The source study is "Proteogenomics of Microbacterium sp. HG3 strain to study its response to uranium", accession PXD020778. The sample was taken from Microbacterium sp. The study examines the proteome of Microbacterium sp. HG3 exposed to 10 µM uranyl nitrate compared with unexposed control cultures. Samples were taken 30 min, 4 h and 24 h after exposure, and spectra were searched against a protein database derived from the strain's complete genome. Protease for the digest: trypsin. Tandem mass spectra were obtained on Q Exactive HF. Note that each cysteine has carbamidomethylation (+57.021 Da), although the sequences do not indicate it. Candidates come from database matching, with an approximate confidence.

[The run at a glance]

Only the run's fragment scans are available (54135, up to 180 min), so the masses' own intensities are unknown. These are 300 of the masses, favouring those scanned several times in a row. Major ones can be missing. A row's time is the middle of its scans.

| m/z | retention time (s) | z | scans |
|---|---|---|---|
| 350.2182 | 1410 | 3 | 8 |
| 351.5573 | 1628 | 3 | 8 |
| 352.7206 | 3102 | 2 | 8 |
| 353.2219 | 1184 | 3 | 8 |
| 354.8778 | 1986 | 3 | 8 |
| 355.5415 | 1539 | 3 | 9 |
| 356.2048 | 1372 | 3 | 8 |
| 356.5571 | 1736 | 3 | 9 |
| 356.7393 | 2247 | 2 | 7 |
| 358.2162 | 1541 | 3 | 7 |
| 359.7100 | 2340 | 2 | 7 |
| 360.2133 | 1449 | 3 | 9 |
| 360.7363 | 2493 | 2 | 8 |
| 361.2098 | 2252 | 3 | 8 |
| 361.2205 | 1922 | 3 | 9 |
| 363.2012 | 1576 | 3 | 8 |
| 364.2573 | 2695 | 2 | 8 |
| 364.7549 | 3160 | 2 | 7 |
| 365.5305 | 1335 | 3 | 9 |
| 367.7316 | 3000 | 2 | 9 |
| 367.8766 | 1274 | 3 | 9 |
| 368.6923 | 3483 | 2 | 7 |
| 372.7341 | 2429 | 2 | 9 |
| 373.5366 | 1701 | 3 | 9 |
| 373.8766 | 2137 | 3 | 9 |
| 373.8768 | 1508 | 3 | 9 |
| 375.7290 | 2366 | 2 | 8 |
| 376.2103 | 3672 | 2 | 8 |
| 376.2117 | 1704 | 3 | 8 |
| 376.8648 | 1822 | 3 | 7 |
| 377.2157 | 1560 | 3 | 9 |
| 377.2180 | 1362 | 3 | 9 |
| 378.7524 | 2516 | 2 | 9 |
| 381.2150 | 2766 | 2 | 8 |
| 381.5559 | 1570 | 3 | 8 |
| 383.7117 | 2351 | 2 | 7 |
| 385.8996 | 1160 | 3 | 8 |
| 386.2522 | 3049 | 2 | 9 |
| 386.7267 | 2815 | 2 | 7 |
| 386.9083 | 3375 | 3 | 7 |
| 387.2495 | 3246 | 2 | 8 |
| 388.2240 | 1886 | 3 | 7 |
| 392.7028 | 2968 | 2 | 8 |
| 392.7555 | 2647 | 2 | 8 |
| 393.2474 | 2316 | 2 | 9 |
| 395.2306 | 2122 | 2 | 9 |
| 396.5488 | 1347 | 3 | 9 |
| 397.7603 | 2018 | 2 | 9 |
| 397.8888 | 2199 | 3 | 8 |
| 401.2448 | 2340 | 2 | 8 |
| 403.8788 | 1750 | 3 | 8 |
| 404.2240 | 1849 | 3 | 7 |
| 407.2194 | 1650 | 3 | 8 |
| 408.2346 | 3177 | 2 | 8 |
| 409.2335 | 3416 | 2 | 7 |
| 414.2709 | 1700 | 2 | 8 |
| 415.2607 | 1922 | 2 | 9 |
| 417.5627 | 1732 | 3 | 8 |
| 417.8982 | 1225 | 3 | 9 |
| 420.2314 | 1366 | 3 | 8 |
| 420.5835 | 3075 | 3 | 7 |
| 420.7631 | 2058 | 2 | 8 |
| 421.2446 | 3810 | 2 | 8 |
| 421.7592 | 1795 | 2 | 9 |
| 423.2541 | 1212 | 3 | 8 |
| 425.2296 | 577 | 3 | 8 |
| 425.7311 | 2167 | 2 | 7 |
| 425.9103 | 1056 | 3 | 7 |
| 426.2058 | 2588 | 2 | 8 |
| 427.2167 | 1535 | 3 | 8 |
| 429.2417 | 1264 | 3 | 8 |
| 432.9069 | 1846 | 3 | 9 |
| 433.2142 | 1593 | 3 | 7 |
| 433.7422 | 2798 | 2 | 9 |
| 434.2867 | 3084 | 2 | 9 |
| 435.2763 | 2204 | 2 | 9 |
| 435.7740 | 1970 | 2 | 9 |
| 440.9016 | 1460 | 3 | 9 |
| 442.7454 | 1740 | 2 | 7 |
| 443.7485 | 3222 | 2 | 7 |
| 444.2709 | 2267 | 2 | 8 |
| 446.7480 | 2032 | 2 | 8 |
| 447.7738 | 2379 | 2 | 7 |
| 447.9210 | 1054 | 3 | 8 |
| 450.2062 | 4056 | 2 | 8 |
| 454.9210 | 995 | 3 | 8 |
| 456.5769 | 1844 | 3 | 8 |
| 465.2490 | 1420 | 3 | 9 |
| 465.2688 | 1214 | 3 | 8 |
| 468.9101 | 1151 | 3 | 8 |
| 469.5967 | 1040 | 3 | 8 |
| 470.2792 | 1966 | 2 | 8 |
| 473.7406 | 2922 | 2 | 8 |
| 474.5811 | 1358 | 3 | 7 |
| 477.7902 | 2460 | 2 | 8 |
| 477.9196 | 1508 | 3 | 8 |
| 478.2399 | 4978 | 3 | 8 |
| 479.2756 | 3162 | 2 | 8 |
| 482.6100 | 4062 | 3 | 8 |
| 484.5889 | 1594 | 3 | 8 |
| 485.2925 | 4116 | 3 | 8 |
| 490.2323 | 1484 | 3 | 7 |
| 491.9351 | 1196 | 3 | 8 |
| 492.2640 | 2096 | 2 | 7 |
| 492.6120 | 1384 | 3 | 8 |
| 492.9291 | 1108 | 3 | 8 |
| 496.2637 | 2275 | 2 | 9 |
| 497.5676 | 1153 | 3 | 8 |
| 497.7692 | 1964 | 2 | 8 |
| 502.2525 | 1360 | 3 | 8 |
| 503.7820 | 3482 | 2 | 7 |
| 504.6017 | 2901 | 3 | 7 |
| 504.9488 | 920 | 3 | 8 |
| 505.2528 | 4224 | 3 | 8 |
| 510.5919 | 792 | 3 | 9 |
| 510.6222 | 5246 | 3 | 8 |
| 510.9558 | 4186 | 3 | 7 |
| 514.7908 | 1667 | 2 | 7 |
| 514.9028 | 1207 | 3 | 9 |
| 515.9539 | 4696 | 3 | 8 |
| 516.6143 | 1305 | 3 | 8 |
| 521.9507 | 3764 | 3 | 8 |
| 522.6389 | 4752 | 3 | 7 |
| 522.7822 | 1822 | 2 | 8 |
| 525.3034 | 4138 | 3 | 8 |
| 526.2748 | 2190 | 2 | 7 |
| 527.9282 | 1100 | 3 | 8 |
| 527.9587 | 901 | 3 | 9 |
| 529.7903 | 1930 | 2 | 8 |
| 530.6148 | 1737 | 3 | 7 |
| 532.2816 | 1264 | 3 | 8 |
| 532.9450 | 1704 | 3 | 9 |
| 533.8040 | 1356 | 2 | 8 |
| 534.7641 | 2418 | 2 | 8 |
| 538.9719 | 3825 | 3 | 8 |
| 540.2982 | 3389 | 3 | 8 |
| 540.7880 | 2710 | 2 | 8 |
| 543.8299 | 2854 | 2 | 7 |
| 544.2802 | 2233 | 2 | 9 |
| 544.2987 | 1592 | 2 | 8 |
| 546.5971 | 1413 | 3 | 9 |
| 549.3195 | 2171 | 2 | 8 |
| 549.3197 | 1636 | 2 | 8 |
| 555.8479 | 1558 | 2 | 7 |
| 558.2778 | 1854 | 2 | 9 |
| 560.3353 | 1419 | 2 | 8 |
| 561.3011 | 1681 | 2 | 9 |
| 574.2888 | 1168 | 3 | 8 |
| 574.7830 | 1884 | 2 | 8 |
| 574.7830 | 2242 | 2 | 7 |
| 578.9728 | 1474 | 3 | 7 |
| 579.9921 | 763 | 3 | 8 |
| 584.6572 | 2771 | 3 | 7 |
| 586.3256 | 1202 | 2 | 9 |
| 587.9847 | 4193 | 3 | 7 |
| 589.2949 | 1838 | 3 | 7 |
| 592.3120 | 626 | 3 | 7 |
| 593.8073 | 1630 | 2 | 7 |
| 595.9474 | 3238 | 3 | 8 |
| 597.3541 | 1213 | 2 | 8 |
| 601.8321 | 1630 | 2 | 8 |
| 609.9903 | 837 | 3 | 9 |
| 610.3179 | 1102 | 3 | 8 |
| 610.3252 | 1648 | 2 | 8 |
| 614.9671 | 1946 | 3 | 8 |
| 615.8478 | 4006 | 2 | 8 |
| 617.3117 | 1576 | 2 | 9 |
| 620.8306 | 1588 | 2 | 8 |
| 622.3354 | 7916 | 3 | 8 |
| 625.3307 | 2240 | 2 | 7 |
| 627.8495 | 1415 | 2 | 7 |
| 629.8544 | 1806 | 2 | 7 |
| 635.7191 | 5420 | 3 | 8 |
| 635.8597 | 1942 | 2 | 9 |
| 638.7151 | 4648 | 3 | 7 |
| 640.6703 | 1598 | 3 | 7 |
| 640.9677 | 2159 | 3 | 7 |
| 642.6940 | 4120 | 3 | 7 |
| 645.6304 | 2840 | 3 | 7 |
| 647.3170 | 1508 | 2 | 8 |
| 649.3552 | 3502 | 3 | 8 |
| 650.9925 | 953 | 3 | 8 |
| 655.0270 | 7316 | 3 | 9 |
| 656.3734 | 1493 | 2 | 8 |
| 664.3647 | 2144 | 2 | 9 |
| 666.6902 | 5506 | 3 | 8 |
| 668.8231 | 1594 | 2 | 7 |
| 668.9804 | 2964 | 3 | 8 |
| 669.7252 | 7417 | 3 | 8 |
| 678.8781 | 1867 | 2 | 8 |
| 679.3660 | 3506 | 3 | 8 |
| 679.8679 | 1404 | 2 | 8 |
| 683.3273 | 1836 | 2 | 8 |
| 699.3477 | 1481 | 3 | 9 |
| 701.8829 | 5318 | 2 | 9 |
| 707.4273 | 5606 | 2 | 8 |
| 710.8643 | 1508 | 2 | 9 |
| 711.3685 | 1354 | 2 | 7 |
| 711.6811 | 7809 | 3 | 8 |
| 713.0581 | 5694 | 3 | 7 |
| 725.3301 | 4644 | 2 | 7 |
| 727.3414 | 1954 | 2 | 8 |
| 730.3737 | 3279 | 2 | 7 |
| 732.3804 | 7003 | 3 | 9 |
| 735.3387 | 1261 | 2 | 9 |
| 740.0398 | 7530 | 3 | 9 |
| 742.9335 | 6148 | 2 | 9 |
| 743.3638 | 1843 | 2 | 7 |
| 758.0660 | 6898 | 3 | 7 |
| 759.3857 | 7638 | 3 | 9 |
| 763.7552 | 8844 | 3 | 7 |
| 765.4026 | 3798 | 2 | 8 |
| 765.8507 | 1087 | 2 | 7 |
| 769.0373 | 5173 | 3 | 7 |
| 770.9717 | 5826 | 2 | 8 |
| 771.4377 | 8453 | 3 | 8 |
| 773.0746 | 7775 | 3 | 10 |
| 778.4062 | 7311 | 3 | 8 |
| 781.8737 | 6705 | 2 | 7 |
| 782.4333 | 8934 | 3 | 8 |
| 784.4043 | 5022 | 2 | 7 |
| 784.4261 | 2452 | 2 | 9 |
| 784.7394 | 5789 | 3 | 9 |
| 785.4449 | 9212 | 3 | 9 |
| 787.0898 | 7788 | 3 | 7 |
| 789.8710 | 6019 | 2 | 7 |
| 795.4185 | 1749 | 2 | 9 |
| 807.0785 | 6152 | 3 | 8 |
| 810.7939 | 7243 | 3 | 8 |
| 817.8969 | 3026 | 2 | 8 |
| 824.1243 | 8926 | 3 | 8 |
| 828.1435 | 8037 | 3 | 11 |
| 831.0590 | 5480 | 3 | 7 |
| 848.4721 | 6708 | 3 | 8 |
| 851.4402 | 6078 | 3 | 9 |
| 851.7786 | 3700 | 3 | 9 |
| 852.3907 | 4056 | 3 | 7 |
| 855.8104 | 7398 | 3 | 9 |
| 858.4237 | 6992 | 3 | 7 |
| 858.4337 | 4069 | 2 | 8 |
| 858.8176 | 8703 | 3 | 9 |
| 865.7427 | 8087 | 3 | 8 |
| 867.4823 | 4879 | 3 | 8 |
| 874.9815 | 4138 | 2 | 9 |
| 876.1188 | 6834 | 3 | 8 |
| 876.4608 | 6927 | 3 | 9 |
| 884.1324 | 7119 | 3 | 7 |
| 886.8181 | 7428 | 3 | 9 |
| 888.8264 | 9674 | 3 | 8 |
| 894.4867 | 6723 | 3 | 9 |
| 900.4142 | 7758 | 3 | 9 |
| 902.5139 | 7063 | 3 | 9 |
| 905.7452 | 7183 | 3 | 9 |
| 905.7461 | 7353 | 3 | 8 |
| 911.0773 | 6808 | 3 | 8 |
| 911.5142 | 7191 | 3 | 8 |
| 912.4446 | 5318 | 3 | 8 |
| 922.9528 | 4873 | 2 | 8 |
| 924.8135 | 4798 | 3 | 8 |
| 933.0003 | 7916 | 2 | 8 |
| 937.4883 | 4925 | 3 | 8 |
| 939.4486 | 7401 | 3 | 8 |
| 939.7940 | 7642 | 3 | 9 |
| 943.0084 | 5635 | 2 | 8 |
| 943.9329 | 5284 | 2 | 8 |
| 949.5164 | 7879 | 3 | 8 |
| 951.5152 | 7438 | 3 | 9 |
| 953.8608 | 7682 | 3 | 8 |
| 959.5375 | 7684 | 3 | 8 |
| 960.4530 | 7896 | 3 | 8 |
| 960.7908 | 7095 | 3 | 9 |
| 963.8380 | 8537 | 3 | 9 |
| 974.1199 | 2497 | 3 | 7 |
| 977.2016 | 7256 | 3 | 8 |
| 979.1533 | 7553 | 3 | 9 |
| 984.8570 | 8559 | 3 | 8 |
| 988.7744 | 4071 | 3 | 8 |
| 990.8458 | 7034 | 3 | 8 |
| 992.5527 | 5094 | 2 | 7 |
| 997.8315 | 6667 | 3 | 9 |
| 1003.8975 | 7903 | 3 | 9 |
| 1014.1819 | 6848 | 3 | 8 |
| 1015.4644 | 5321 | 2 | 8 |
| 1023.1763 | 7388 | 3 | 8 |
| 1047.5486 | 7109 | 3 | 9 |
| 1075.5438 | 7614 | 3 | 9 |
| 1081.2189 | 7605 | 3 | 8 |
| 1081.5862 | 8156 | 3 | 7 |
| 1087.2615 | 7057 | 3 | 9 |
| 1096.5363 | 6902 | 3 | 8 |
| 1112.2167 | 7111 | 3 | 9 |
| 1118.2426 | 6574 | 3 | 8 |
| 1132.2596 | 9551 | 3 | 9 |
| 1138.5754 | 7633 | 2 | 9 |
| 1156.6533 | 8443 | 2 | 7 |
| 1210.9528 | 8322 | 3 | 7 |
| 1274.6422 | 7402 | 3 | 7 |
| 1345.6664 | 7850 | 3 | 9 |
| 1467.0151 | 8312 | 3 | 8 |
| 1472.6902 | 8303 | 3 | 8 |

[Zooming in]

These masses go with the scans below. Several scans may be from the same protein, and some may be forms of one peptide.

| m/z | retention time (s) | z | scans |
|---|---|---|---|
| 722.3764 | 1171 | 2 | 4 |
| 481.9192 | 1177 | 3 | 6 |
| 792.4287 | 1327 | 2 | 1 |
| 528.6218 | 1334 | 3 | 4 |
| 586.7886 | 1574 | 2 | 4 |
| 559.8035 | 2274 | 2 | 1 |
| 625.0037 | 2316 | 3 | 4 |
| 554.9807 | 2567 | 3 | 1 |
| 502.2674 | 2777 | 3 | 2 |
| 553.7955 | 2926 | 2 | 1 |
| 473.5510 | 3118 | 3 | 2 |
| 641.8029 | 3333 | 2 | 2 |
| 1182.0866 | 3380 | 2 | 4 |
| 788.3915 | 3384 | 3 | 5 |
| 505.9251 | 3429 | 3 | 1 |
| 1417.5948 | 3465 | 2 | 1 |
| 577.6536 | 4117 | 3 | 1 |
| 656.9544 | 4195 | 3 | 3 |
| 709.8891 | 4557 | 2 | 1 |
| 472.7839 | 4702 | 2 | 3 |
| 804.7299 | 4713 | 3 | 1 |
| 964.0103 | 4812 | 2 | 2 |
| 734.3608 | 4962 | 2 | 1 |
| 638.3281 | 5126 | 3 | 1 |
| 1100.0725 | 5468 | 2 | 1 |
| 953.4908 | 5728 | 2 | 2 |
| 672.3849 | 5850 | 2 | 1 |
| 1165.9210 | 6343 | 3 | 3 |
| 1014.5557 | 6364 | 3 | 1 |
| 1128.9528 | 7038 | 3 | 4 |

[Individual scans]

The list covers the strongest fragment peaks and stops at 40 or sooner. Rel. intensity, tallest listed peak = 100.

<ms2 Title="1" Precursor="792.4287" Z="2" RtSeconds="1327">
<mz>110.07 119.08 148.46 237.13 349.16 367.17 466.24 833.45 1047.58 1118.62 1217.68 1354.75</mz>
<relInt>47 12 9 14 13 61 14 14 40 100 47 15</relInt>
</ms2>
Peptide call: TQHVATLNGTLATTR - probable
Source protein: Serine--tRNA ligase (serS, A0A4Y4B7L3, Microbacterium maritypicum)
Matched peaks:
ion	m/z
y8	833.45
y10	1047.58
y11	1118.62
y12	1217.68
y13	1354.75
b3	367.17
b4	466.24
b3-H2O	349.16
int. HV	237.13
immonium H	110.07

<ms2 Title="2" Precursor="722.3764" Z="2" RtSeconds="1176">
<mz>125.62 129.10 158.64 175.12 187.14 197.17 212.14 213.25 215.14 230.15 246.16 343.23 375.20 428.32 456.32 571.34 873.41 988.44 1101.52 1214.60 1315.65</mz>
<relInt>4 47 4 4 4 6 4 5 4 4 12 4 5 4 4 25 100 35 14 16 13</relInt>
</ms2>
Peptide call: KTLIDPNATDEAR - secure
Matched peaks:
ion	m/z
y1	175.12
y2	246.16
y3	375.20
y8	873.41
y9	988.44
y10	1101.52
y11	1214.60
y12	1315.65
b2	230.15
b3	343.23
b4	456.32
b5	571.34
b2-H2O	212.14
a4	428.32
int. TL-CO	187.14
int. TL	215.14

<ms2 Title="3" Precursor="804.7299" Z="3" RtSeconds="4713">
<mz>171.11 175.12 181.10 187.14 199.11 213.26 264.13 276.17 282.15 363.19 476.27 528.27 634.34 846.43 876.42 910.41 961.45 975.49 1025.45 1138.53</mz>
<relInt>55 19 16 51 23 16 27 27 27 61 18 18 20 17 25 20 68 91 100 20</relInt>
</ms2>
Peptide call: FKEWGVEVPTTLDEM[Oxidation]SALTDK - probable
Matched peaks:
ion	m/z
y3	363.19
y4	476.27
y6	634.34
y8	910.41
y9	1025.45
y10	1138.53
b2	276.17
b7	876.42
b8	975.49
y9-CH4SO	961.45
int. PT-CO	171.11
int. PT-H2O	181.10
int. PT	199.11

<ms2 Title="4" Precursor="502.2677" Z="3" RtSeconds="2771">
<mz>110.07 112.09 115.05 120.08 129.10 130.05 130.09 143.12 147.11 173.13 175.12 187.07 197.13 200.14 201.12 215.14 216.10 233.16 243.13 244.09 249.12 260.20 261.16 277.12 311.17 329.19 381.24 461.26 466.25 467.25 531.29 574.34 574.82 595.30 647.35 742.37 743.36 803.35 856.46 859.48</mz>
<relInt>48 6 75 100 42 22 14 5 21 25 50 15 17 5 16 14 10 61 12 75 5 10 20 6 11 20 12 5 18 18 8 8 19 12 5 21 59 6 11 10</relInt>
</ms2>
Peptide call: GGELSGQDGLLFRR - probable
Matched peaks:
ion	m/z
y1	175.12
y6++	381.24
y10++	574.82
b2	115.05
b3	244.09
y3-NH3	461.26
y7-NH3	859.48
a3	216.10
int. LS-CO	173.13
int. GE	187.07
int. LS	201.12
int. EL-CO	215.14
int. LF-CO	233.16
int. EL	243.13
int. LF	261.16
immonium R-NH3	112.09
immonium F	120.08

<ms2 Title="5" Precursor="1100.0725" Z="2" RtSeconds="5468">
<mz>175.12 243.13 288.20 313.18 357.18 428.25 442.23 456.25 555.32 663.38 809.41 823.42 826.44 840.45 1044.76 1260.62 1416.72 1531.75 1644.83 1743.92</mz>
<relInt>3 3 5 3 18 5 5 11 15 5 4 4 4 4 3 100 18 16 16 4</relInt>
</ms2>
Peptide call: IENVVIDGVPAGGEADFVELR - secure
Source protein: Serine--tRNA ligase (serS, A0A4Y4B7L3, Microbacterium maritypicum)
Matched peaks:
ion	m/z
y1	175.12
y2	288.20
y5	663.38
y12	1260.62
y14	1416.72
y15	1531.75
y16	1644.83
y17	1743.92
b2	243.13
b3	357.18
b4	456.25
b5	555.32
b8	840.45
b8-NH3	823.42
a4	428.25
int. ENVV	442.23

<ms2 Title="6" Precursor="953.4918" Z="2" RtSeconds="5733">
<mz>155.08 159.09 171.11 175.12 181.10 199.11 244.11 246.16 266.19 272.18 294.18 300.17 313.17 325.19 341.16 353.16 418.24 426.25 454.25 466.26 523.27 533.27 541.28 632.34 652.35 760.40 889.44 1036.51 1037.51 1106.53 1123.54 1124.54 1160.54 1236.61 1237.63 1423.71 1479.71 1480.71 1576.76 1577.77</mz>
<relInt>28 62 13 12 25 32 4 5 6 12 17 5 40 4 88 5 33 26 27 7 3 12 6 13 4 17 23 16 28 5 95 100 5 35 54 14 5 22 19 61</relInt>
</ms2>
Peptide call: none found

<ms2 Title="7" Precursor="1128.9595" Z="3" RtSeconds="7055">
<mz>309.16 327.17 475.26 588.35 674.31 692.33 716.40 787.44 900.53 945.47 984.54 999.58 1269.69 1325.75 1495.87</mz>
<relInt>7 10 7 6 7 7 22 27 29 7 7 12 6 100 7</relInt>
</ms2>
Peptide call: VAGTSEFVTAIQLDTKLDGIPTQVLAGALTQAR - probable
Matched peaks:
ion	m/z
y4	475.26
y5	588.35
y7	716.40
y8	787.44
y9	900.53
y13	1325.75
y15	1495.87
b7	692.33
b7-H2O	674.31
b10-H2O	945.47
int. PTQ-H2O	309.16
int. PTQ	327.17

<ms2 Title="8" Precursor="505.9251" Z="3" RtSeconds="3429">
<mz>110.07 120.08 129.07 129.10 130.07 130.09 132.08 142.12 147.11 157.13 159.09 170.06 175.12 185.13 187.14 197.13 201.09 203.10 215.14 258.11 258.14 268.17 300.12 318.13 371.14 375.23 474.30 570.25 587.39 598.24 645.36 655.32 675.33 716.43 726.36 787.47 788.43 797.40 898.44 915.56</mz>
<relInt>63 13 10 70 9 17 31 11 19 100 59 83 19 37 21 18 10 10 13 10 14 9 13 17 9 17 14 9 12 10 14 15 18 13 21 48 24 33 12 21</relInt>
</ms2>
Peptide call: WGSFHLLAEQAEK - uncertain
Source protein: Peptidase M13 (NMQ05_16415, A0ACD4B510, Microbacterium maritypicum), if the peptide is right
Matched peaks:
ion	m/z
y1	147.11
y6	675.33
y1-H2O	129.10
y1-NH3	130.09
y2-H2O	258.14
immonium H	110.07
immonium F	120.08
immonium W	159.09
Likely also present: ALTTDVKAELVSIR (3+), giving y1 175.12, b2 185.13, y3 375.23, y4 474.30, y5 587.39, y6 716.43, y7 787.47, y8 915.56

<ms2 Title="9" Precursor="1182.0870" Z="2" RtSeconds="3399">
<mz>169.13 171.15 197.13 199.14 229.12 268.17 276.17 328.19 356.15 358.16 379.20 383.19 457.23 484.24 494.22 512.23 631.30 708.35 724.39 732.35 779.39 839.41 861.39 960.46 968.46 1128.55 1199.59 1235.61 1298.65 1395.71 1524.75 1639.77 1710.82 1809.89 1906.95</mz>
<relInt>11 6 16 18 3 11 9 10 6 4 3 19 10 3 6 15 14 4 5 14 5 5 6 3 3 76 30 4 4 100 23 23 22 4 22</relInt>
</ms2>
Peptide call: VVEEPVADEPVAPAVETPEETR - secure
Matched peaks:
ion	m/z
y2	276.17
y5	631.30
y6	732.35
y7	861.39
y8	960.46
y10	1128.55
y11	1199.59
y12	1298.65
y13	1395.71
y14	1524.75
y15	1639.77
y16	1710.82
y17	1809.89
y18	1906.95
b2	199.14
b3	328.19
b4	457.23
b7	724.39
b8	839.41
b9	968.46
b12	1235.61
a2	171.15
int. PV-CO	169.13
int. PV	197.13
int. VE	229.12
int. PVA	268.17
int. EEP	356.15
int. VEE	358.16
int. PVAD	383.19
int. PVADE	512.23

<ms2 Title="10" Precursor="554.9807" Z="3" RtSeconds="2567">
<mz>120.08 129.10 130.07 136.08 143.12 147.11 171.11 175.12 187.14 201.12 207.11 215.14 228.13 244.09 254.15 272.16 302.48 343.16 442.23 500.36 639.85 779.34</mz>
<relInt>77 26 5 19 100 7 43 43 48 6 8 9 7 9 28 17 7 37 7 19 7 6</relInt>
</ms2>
Peptide call: GLTLTGPHRDDLVLR - probable
Source protein: DNA replication and repair protein RecF (recF, A0AAJ6AQ18, Microbacterium maritypicum)
Matched peaks:
ion	m/z
y1	175.12
y4	500.36
y11++	639.85
b2	171.11
b3	272.16
b3-H2O	254.15
a2	143.12
int. LT-CO	187.14
int. LT	215.14

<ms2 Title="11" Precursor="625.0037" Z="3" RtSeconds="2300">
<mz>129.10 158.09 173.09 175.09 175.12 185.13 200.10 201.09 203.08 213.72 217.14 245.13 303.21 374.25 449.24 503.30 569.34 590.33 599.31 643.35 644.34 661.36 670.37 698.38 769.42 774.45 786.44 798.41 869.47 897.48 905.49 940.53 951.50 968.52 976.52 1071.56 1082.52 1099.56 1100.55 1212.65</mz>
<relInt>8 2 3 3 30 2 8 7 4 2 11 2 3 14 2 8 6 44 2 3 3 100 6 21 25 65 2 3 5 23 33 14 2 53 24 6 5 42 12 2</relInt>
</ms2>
Peptide call: VLRAEEAQAMIASEAKR - secure
Matched peaks:
ion	m/z
y1	175.12
y2	303.21
y3	374.25
y4	503.30
y5	590.33
y6	661.36
y7	774.45
y8	905.49
y9	976.52
b5	569.34
b6	698.38
b7	769.42
b8	897.48
b8++	449.24
b9	968.52
b10	1099.56
b11	1212.65
y1-NH3	158.09
y6-H2O	643.35
y6-NH3	644.34
b9-NH3	951.50
b10-NH3	1082.52
a10	1071.56
int. AE-CO	173.09
int. AM-CO	175.09
int. IA	185.13
int. AQ	200.10
int. AE	201.09
int. AM	203.08
int. MI-CO	217.14
int. MI	245.13

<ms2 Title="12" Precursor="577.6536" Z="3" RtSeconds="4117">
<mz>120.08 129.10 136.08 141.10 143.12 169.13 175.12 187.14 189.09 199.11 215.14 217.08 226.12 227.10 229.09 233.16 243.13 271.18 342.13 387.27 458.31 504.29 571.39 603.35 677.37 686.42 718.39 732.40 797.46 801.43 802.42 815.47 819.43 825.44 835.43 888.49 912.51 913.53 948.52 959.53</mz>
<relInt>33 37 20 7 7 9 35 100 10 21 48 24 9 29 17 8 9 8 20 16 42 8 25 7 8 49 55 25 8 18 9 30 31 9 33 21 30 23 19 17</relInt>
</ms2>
Peptide call: FRVTVDTPEDLAVIR - secure
Matched peaks:
ion	m/z
y1	175.12
y3	387.27
y4	458.31
y5	571.39
y6	686.42
y7	815.47
y8	912.51
b4	504.29
b5	603.35
b6	718.39
b7	819.43
y2-NH3	271.18
y7-H2O	797.46
b7-H2O	801.43
b7-NH3	802.42
int. DT-CO	189.09
int. TP	199.11
int. DT	217.08
int. PE	227.10
int. PED	342.13
immonium F	120.08

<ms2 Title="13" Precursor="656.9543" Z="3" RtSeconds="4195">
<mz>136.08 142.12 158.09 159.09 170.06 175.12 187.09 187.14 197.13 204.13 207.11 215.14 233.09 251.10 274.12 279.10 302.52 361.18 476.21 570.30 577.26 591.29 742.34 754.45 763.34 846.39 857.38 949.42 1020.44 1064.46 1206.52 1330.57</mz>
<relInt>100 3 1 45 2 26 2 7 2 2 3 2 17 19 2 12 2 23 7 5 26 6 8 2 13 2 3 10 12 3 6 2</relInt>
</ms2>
Peptide call: YDGDGRLQDWWTDADR - secure
Source protein: Peptidase M13 (NMQ05_16415, A0ACD4B510, Microbacterium maritypicum)
Matched peaks:
ion	m/z
y1	175.12
y3	361.18
y4	476.21
y5	577.26
y6	763.34
y7	949.42
b2	279.10
b9	1020.44
b10	1206.52
y1-NH3	158.09
a2	251.10
immonium Y	136.08
immonium W	159.09

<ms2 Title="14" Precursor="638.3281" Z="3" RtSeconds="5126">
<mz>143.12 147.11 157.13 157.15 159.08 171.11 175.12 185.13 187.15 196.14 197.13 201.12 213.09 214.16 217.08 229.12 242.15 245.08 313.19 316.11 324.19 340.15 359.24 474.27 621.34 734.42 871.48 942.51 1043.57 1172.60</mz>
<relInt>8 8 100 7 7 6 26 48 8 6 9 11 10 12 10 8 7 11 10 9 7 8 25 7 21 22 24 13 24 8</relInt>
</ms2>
Peptide call: ALQLDEAETAHLFDLAR - secure
Source protein: Helix-turn-helix transcriptional regulator (NMQ05_17510, A0ACD4B5K5, Microbacterium maritypicum)
Matched peaks:
ion	m/z
y1	175.12
y3	359.24
y4	474.27
y5	621.34
y6	734.42
y7	871.48
y8	942.51
y9	1043.57
y10	1172.60
b2	185.13
b3	313.19
a2	157.13
int. LD-CO	201.12
int. LQ-CO	214.16
int. DE-CO	217.08
int. LD	229.12
int. LQ	242.15
int. DE	245.08
int. DEA	316.11

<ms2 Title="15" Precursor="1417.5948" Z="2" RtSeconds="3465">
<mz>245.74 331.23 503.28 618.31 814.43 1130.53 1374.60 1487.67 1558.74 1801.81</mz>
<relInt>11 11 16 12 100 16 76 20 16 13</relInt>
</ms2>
Peptide call: SSGGQDDADAEDQAIDESNDPVDGDAKL - probable
Matched peaks:
ion	m/z
y3	331.23
y5	503.28
y6	618.31
y8	814.43
y11	1130.53
y13	1374.60
y14	1487.67
y15	1558.74
y17	1801.81

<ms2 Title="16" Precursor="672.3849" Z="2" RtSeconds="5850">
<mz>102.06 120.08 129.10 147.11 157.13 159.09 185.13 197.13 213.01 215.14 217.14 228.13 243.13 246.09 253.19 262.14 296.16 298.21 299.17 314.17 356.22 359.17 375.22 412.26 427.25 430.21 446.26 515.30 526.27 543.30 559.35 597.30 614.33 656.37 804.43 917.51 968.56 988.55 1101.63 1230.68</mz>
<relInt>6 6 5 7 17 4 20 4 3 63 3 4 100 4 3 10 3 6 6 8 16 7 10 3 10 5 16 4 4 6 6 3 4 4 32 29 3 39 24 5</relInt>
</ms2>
Peptide call: LEIALMNLALDK - secure
Source protein: Serine--tRNA ligase (serS, A0A4Y4B7L3, Microbacterium maritypicum)
Matched peaks:
ion	m/z
y1	147.11
y2	262.14
y3	375.22
y4	446.26
y5	559.35
y7	804.43
y8	917.51
y9	988.55
y10	1101.63
y11	1230.68
b2	243.13
b3	356.22
b4	427.25
y1-H2O	129.10
y6-NH3	656.37
a2	215.14
int. IA-CO	157.13
int. IA	185.13
int. NL	228.13
int. MN	246.09
int. EIA-H2O	296.16
int. IAL	298.21
int. NLA	299.17
int. EIA	314.17
int. LMN	359.17
int. NLAL	412.26
int. ALMN	430.21
immonium E	102.06

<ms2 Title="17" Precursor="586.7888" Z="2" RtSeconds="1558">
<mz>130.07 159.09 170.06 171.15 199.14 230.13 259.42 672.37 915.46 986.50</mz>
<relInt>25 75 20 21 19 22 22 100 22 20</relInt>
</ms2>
Peptide call: WADQPETAVR - probable
Matched peaks:
ion	m/z
y6	672.37
y8	915.46
y9	986.50
a2	230.13
immonium W	159.09

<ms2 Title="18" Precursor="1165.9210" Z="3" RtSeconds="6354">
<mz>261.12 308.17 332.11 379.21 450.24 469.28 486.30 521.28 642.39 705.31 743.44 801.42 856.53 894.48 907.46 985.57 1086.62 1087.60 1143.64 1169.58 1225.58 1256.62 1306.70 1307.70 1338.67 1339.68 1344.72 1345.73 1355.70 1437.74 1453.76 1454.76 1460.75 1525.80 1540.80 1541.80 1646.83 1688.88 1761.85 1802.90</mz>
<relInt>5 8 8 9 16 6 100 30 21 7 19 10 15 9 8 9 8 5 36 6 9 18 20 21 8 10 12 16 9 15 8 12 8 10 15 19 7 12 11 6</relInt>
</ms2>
Peptide call: AVHAAAPYLTDDLVQENFSFYGTELTGVPTIR - secure
Source protein: Peptidase M13 (NMQ05_16415, A0ACD4B510, Microbacterium maritypicum)
Matched peaks:
ion	m/z
y4	486.30
y6	642.39
y7	743.44
y8	856.53
y9	985.57
y10	1086.62
y11	1143.64
y12	1306.70
y13	1453.76
y14	1540.80
b3	308.17
b4	379.21
b5	450.24
b6	521.28
b9	894.48
b12	1225.58
b13	1338.67
b14	1437.74
y4-NH3	469.28
int. PY	261.12
int. TDD	332.11
int. PYLTDD	705.31
y12 isotope	1307.70
b13 isotope	1339.68
y13 isotope	1454.76
y14 isotope	1541.80
Likely also present: LANDTEYGLVSYVFTENLQR (2+), giving y7 907.46, y10 1256.62, y11 1355.70, y13 1525.80

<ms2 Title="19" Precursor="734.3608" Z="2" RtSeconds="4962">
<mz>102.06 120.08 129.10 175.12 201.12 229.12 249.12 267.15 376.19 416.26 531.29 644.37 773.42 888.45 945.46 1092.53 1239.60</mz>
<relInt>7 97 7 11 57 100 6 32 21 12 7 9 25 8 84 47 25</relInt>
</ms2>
Peptide call: VEFFGDEIDQIR - secure
Matched peaks:
ion	m/z
y1	175.12
y3	416.26
y4	531.29
y5	644.37
y6	773.42
y7	888.45
y8	945.46
y9	1092.53
y10	1239.60
b2	229.12
b3	376.19
a2	201.12
immonium E	102.06
immonium F	120.08

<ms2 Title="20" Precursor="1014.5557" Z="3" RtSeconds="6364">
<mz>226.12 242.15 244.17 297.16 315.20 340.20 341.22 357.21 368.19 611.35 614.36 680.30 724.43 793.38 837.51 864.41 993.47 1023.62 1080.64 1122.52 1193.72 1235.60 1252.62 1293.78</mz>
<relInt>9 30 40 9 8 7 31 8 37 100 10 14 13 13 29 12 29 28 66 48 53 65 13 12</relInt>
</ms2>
Peptide call: ASSRYDIAEELKSADLVIGSVLIPGAAAPK - probable
Matched peaks:
ion	m/z
y2	244.17
y3	315.20
y7	611.35
y8	724.43
y9	837.51
y11	1023.62
y12	1080.64
y13	1193.72
b6	680.30
b7	793.38
b8	864.41
b9	993.47
b10	1122.52
b11	1235.60
int. PGA	226.12
int. PGAA	297.16
int. VIGS	357.21
int. PGAAA	368.19

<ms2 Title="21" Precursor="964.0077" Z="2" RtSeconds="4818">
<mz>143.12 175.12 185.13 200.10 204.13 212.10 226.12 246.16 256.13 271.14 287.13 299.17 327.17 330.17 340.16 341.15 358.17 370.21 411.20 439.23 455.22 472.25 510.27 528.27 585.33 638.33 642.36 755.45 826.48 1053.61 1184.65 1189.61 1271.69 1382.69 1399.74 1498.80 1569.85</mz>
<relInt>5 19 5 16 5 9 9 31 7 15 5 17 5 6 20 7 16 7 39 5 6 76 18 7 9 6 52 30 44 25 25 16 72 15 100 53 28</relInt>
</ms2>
Peptide call: GTAGAAVQSMNIALGLPEAR - secure
Matched peaks:
ion	m/z
y1	175.12
y2	246.16
y4	472.25
y5	585.33
y6	642.36
y7	755.45
y8	826.48
y10	1053.61
y11	1184.65
y12	1271.69
y13	1399.74
y14	1498.80
y15	1569.85
b4	287.13
b5	358.17
b7	528.27
y4-NH3	455.22
y13-NH3	1382.69
b3-H2O	212.10
b5-H2O	340.16
b6-H2O	411.20
b7-H2O	510.27
b8-H2O	638.33
a5	330.17
int. IA	185.13
int. AGA	200.10
int. AGAA	271.14
int. AVQ	299.17
int. AAVQ	370.21

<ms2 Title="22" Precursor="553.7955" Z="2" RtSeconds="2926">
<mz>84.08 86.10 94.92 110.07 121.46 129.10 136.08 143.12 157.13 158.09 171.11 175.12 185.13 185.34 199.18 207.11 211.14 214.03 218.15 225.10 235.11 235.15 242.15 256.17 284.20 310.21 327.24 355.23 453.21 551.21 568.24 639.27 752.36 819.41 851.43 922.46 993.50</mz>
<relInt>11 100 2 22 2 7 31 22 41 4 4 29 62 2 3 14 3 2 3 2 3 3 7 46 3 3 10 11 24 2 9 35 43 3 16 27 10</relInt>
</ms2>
Peptide call: LAAVLADYDR - secure
Source protein: DNA replication and repair protein RecF (recF, A0AAJ6AQ18, Microbacterium maritypicum)
Matched peaks:
ion	m/z
y1	175.12
y3	453.21
y4	568.24
y5	639.27
y6	752.36
y7	851.43
y8	922.46
y9	993.50
b2	185.13
b3	256.17
b4	355.23
y1-NH3	158.09
y4-NH3	551.21
a2	157.13
a4	327.24
int. AV-CO	143.12
int. AV	171.11
int. AAV	242.15
int. AVL	284.20
immonium L/I	86.10
immonium Y	136.08

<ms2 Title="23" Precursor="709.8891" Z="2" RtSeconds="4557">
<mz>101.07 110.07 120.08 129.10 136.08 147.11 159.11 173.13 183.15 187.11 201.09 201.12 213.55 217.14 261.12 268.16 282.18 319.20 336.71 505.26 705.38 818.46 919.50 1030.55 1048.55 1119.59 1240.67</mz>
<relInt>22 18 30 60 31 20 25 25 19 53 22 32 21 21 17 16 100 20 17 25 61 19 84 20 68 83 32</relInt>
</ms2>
Peptide call: VSLAETLSLADTAK - secure
Source protein: MurR/RpiR family transcriptional regulator (NMQ05_16550, A0ACD4B563, Microbacterium maritypicum)
Matched peaks:
ion	m/z
y1	147.11
y3	319.20
y5	505.26
y7	705.38
y8	818.46
y9	919.50
y10	1048.55
y11	1119.59
b2	187.11
y1-H2O	129.10
y2-NH3	201.12
y10-H2O	1030.55
b3-H2O	282.18
a2	159.11
int. AE	201.09

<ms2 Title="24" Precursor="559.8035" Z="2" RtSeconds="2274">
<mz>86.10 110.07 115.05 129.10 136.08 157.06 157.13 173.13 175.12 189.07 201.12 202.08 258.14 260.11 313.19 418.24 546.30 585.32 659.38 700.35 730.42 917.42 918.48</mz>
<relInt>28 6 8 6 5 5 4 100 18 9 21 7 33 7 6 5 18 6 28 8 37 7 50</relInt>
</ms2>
Peptide call: SLGMAIQATAR - secure
Source protein: DNA polymerase III subunit delta (NMQ05_07795, A0ACD4BAQ8, Microbacterium maritypicum)
Matched peaks:
ion	m/z
y1	175.12
y4	418.24
y5	546.30
y6	659.38
y7	730.42
y9	918.48
b2	201.12
b3	258.14
a2	173.13
int. GM	189.07
int. GMA	260.11
int. AIQ	313.19
immonium L/I	86.10

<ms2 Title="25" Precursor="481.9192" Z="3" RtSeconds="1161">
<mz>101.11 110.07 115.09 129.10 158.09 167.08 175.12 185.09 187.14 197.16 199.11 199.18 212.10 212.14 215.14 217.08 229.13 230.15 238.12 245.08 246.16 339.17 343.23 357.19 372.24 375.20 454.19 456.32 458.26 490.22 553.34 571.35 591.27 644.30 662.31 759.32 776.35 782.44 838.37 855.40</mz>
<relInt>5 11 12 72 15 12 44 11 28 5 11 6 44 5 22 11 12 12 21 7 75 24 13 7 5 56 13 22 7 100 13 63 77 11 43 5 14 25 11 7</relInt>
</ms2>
Same neutral mass as scan 2, at another charge and at about the same time. The peaks in common include scan 2's b2, b3, b4, b5, y1, y2 and y3.
Peptide call: KTLIDPNATDEAR - secure
Matched peaks:
ion	m/z
y1	175.12
y2	246.16
y3	375.20
y4	490.22
y5	591.27
y6	662.31
y7	776.35
b2	230.15
b3	343.23
b4	456.32
b5	571.35
b7	782.44
y1-NH3	158.09
y2-NH3	229.13
y3-H2O	357.19
y6-H2O	644.30
y8-H2O	855.40
b2-H2O	212.14
b5-H2O	553.34
a1	101.11
int. TL-CO	187.14
int. PN	212.10
int. TL	215.14
int. TD	217.08
int. DE	245.08

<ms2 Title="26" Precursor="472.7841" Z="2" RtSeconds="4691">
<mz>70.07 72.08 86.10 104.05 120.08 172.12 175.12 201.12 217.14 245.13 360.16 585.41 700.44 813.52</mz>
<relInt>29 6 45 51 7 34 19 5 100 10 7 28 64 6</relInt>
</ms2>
Peptide call: MIDLALLR - secure
Source protein: Serine--tRNA ligase (serS, A0A4Y4B7L3, Microbacterium maritypicum)
Matched peaks:
ion	m/z
y1	175.12
y5	585.41
y6	700.44
y7	813.52
b2	245.13
b3	360.16
a2	217.14
immonium L/I	86.10
immonium M	104.05

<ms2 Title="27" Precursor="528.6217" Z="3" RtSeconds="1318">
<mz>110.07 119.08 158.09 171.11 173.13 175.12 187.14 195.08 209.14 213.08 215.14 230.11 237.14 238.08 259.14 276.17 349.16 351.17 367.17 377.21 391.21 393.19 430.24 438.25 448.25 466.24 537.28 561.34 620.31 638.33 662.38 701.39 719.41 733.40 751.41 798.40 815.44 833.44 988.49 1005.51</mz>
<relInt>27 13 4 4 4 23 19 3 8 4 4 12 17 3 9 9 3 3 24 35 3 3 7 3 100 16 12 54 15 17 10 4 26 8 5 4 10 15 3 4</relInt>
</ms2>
Same neutral mass as scan 1, in a different charge state and at about the same time. Recurring here: that scan's b3, b4 and y8.
Peptide call: TQHVATLNGTLATTR - secure
Source protein: Serine--tRNA ligase (serS, A0A4Y4B7L3, Microbacterium maritypicum)
Matched peaks:
ion	m/z
y1	175.12
y2	276.17
y3	377.21
y4	448.25
y5	561.34
y6	662.38
y7	719.41
y8	833.44
b2	230.11
b3	367.17
b4	466.24
b5	537.28
b6	638.33
b7	751.41
y1-NH3	158.09
y2-NH3	259.14
y4-H2O	430.24
y7-H2O	701.39
y8-H2O	815.44
b3-H2O	349.16
b6-H2O	620.31
b7-H2O	733.40
b10-H2O	1005.51
a4	438.25
int. VA	171.11
int. TL-CO	187.14
int. HV-CO	209.14
int. TL	215.14
int. HV	237.14
immonium H	110.07

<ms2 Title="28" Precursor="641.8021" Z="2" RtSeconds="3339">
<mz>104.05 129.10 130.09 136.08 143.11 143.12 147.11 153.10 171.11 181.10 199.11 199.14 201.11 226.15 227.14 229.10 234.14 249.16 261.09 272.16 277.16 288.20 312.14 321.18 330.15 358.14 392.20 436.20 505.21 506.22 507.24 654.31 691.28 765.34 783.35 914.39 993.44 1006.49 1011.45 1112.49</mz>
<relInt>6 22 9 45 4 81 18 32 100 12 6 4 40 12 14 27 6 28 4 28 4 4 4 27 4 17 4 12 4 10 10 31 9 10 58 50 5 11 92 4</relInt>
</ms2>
Peptide call: GLTPMEFADSSK - secure
Matched peaks:
ion	m/z
y1	147.11
y2	234.14
y3	321.18
y4	436.20
y5	507.24
y6	654.31
y7	783.35
y8	914.39
y9	1011.45
y9++	506.22
y10	1112.49
b2	171.11
b3	272.16
y1-H2O	129.10
y1-NH3	130.09
y7-H2O	765.34
y9-H2O	993.44
b2-H2O	153.10
a2	143.12
int. TP-H2O	181.10
int. TP	199.11
int. PM-CO	201.11
int. PM	229.10
int. ME	261.09
int. TPM-H2O	312.14
int. TPM	330.15
int. PME	358.14
int. PMEF	505.21
int. PMEFAD	691.28
immonium M	104.05

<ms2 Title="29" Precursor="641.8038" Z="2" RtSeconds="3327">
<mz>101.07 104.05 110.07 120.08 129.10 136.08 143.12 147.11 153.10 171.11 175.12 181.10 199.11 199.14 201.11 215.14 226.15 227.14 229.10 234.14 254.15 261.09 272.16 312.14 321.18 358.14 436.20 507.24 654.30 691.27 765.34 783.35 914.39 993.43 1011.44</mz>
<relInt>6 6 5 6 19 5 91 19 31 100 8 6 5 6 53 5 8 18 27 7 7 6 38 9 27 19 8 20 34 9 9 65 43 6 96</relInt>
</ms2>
The same precursor as scan 28 and at about the same time. Recurring here: scan 28's y2, y3, y4, y5, y6, y7, y8 and y9.
Peptide call: GLTPMEFADSSK - secure
Matched peaks:
ion	m/z
y1	147.11
y2	234.14
y3	321.18
y4	436.20
y5	507.24
y6	654.30
y7	783.35
y8	914.39
y9	1011.44
b2	171.11
b3	272.16
y1-H2O	129.10
y7-H2O	765.34
y9-H2O	993.43
b2-H2O	153.10
b3-H2O	254.15
a2	143.12
int. TP-H2O	181.10
int. TP	199.11
int. PM-CO	201.11
int. LT	215.14
int. PM	229.10
int. ME	261.09
int. PME	358.14
int. PMEFAD	691.27
immonium M	104.05
immonium F	120.08

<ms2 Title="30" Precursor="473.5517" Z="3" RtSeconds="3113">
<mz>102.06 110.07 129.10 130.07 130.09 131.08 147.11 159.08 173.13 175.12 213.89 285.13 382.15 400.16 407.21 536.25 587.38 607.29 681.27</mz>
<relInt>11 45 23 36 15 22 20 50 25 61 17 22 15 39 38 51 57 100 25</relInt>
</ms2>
Peptide call: HFDPDSLAETMR - secure
Matched peaks:
ion	m/z
y1	175.12
y3	407.21
y4	536.25
y5	607.29
b2	285.13
b3	400.16
b3-H2O	382.15
b6-H2O	681.27
immonium E	102.06
immonium H	110.07

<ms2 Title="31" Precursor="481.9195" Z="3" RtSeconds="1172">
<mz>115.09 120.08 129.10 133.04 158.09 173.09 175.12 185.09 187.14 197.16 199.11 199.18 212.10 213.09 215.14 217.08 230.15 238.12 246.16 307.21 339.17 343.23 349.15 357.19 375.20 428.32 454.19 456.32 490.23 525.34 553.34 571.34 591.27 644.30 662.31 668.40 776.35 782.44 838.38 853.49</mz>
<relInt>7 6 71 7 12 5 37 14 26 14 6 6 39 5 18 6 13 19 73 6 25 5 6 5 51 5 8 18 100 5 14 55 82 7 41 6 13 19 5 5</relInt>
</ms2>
Same precursor as scan 25 and at about the same time. The peaks in common include that scan's b7, y1, y2, y3, y4, y5, y6 and y7.
Peptide call: KTLIDPNATDEAR - secure
Matched peaks:
ion	m/z
y1	175.12
y2	246.16
y3	375.20
y4	490.23
y5	591.27
y6	662.31
y7	776.35
b2	230.15
b3	343.23
b4	456.32
b5	571.34
b6	668.40
b7	782.44
b8	853.49
y1-NH3	158.09
y3-H2O	357.19
y6-H2O	644.30
b5-H2O	553.34
a4	428.32
int. AT	173.09
int. DP-CO	185.09
int. TL-CO	187.14
int. PN	212.10
int. DP	213.09
int. TL	215.14
int. TD	217.08

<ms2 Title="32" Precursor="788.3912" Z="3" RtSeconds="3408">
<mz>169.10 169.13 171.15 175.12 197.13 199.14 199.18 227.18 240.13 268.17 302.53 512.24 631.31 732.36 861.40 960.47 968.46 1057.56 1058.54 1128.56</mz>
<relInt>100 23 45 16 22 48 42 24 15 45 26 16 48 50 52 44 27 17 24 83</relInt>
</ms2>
Same neutral mass as scan 9, in a different charge state and at about the same time. Shared peaks include scan 9's b2, b9, y5, y6, y7, y8 and y10.
Peptide call: VVEEPVADEPVAPAVETPEETR - probable
Matched peaks:
ion	m/z
y1	175.12
y5	631.31
y6	732.36
y7	861.40
y8	960.47
y10	1128.56
b2	199.14
b9	968.46
a2	171.15
int. AP	169.10
int. PV-CO	169.13
int. PV	197.13
int. APA	240.13
int. PVA	268.17
int. PVADE	512.24

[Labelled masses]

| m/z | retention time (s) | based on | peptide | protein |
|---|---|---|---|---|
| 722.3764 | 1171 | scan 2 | KTLIDPNATDEAR | - |
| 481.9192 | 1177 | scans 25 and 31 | KTLIDPNATDEAR | - |
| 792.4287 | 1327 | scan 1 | TQHVATLNGTLATTR | serS |
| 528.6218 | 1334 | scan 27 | TQHVATLNGTLATTR | serS |
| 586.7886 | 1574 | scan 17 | WADQPETAVR | - |
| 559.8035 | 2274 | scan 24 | SLGMAIQATAR | DNA polymerase III subunit delta (A0ACD4BAQ8) |
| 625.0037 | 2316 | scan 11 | VLRAEEAQAMIASEAKR | - |
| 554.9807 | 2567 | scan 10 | GLTLTGPHRDDLVLR | recF |
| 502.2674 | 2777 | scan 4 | GGELSGQDGLLFRR | - |
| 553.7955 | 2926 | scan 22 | LAAVLADYDR | recF |
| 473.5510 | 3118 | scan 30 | HFDPDSLAETMR | - |
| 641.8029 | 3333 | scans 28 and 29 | GLTPMEFADSSK | - |
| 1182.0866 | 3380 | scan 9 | VVEEPVADEPVAPAVETPEETR | - |
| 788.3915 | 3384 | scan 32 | VVEEPVADEPVAPAVETPEETR | - |
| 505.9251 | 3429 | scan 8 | WGSFHLLAEQAEK (uncertain) | Peptidase M13 (A0ACD4B510), if the peptide is right |
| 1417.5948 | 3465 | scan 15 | SSGGQDDADAEDQAIDESNDPVDGDAKL | - |
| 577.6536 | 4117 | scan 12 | FRVTVDTPEDLAVIR | - |
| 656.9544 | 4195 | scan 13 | YDGDGRLQDWWTDADR | Peptidase M13 (A0ACD4B510) |
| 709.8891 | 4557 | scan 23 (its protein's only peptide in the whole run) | VSLAETLSLADTAK | MurR/RpiR family transcriptional regulator (A0ACD4B563) (rests on one peptide) |
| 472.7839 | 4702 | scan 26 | MIDLALLR | serS |
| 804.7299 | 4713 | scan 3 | FKEWGVEVPTTLDEM[Oxidation]SALTDK | - |
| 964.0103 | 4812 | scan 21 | GTAGAAVQSMNIALGLPEAR | - |
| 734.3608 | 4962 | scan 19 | VEFFGDEIDQIR | - |
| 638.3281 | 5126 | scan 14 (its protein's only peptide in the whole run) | ALQLDEAETAHLFDLAR | Helix-turn-helix transcriptional regulator (A0ACD4B5K5) (rests on one peptide) |
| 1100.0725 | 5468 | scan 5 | IENVVIDGVPAGGEADFVELR | serS |
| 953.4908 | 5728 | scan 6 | unknown | - |
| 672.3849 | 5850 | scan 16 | LEIALMNLALDK | serS |
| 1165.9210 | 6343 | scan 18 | AVHAAAPYLTDDLVQENFSFYGTELTGVPTIR | Peptidase M13 (A0ACD4B510) |
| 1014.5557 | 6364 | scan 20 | ASSRYDIAEELKSADLVIGSVLIPGAAAPK | - |
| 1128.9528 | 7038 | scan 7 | VAGTSEFVTAIQLDTKLDGIPTQVLAGALTQAR | - |

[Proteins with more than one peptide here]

- Scans 1, 5, 16, 26 and 27: 4 peptides of Serine--tRNA ligase (serS, A0A4Y4B7L3, Microbacterium maritypicum). These scans cover residues 1-8, 102-122, 170-181 and 382-396 of its 438 residues.
- Scans 10 and 22: 2 peptides of DNA replication and repair protein RecF (recF, A0AAJ6AQ18, Microbacterium maritypicum). These scans cover residues 146-155 and 280-294 of its 397 residues.
- Scans 13 and 18: 2 peptides of Peptidase M13 (NMQ05_16415, A0ACD4B510, Microbacterium maritypicum). These scans cover residues 286-317 and 501-516 of its 654 residues. Scan 8 may belong here too.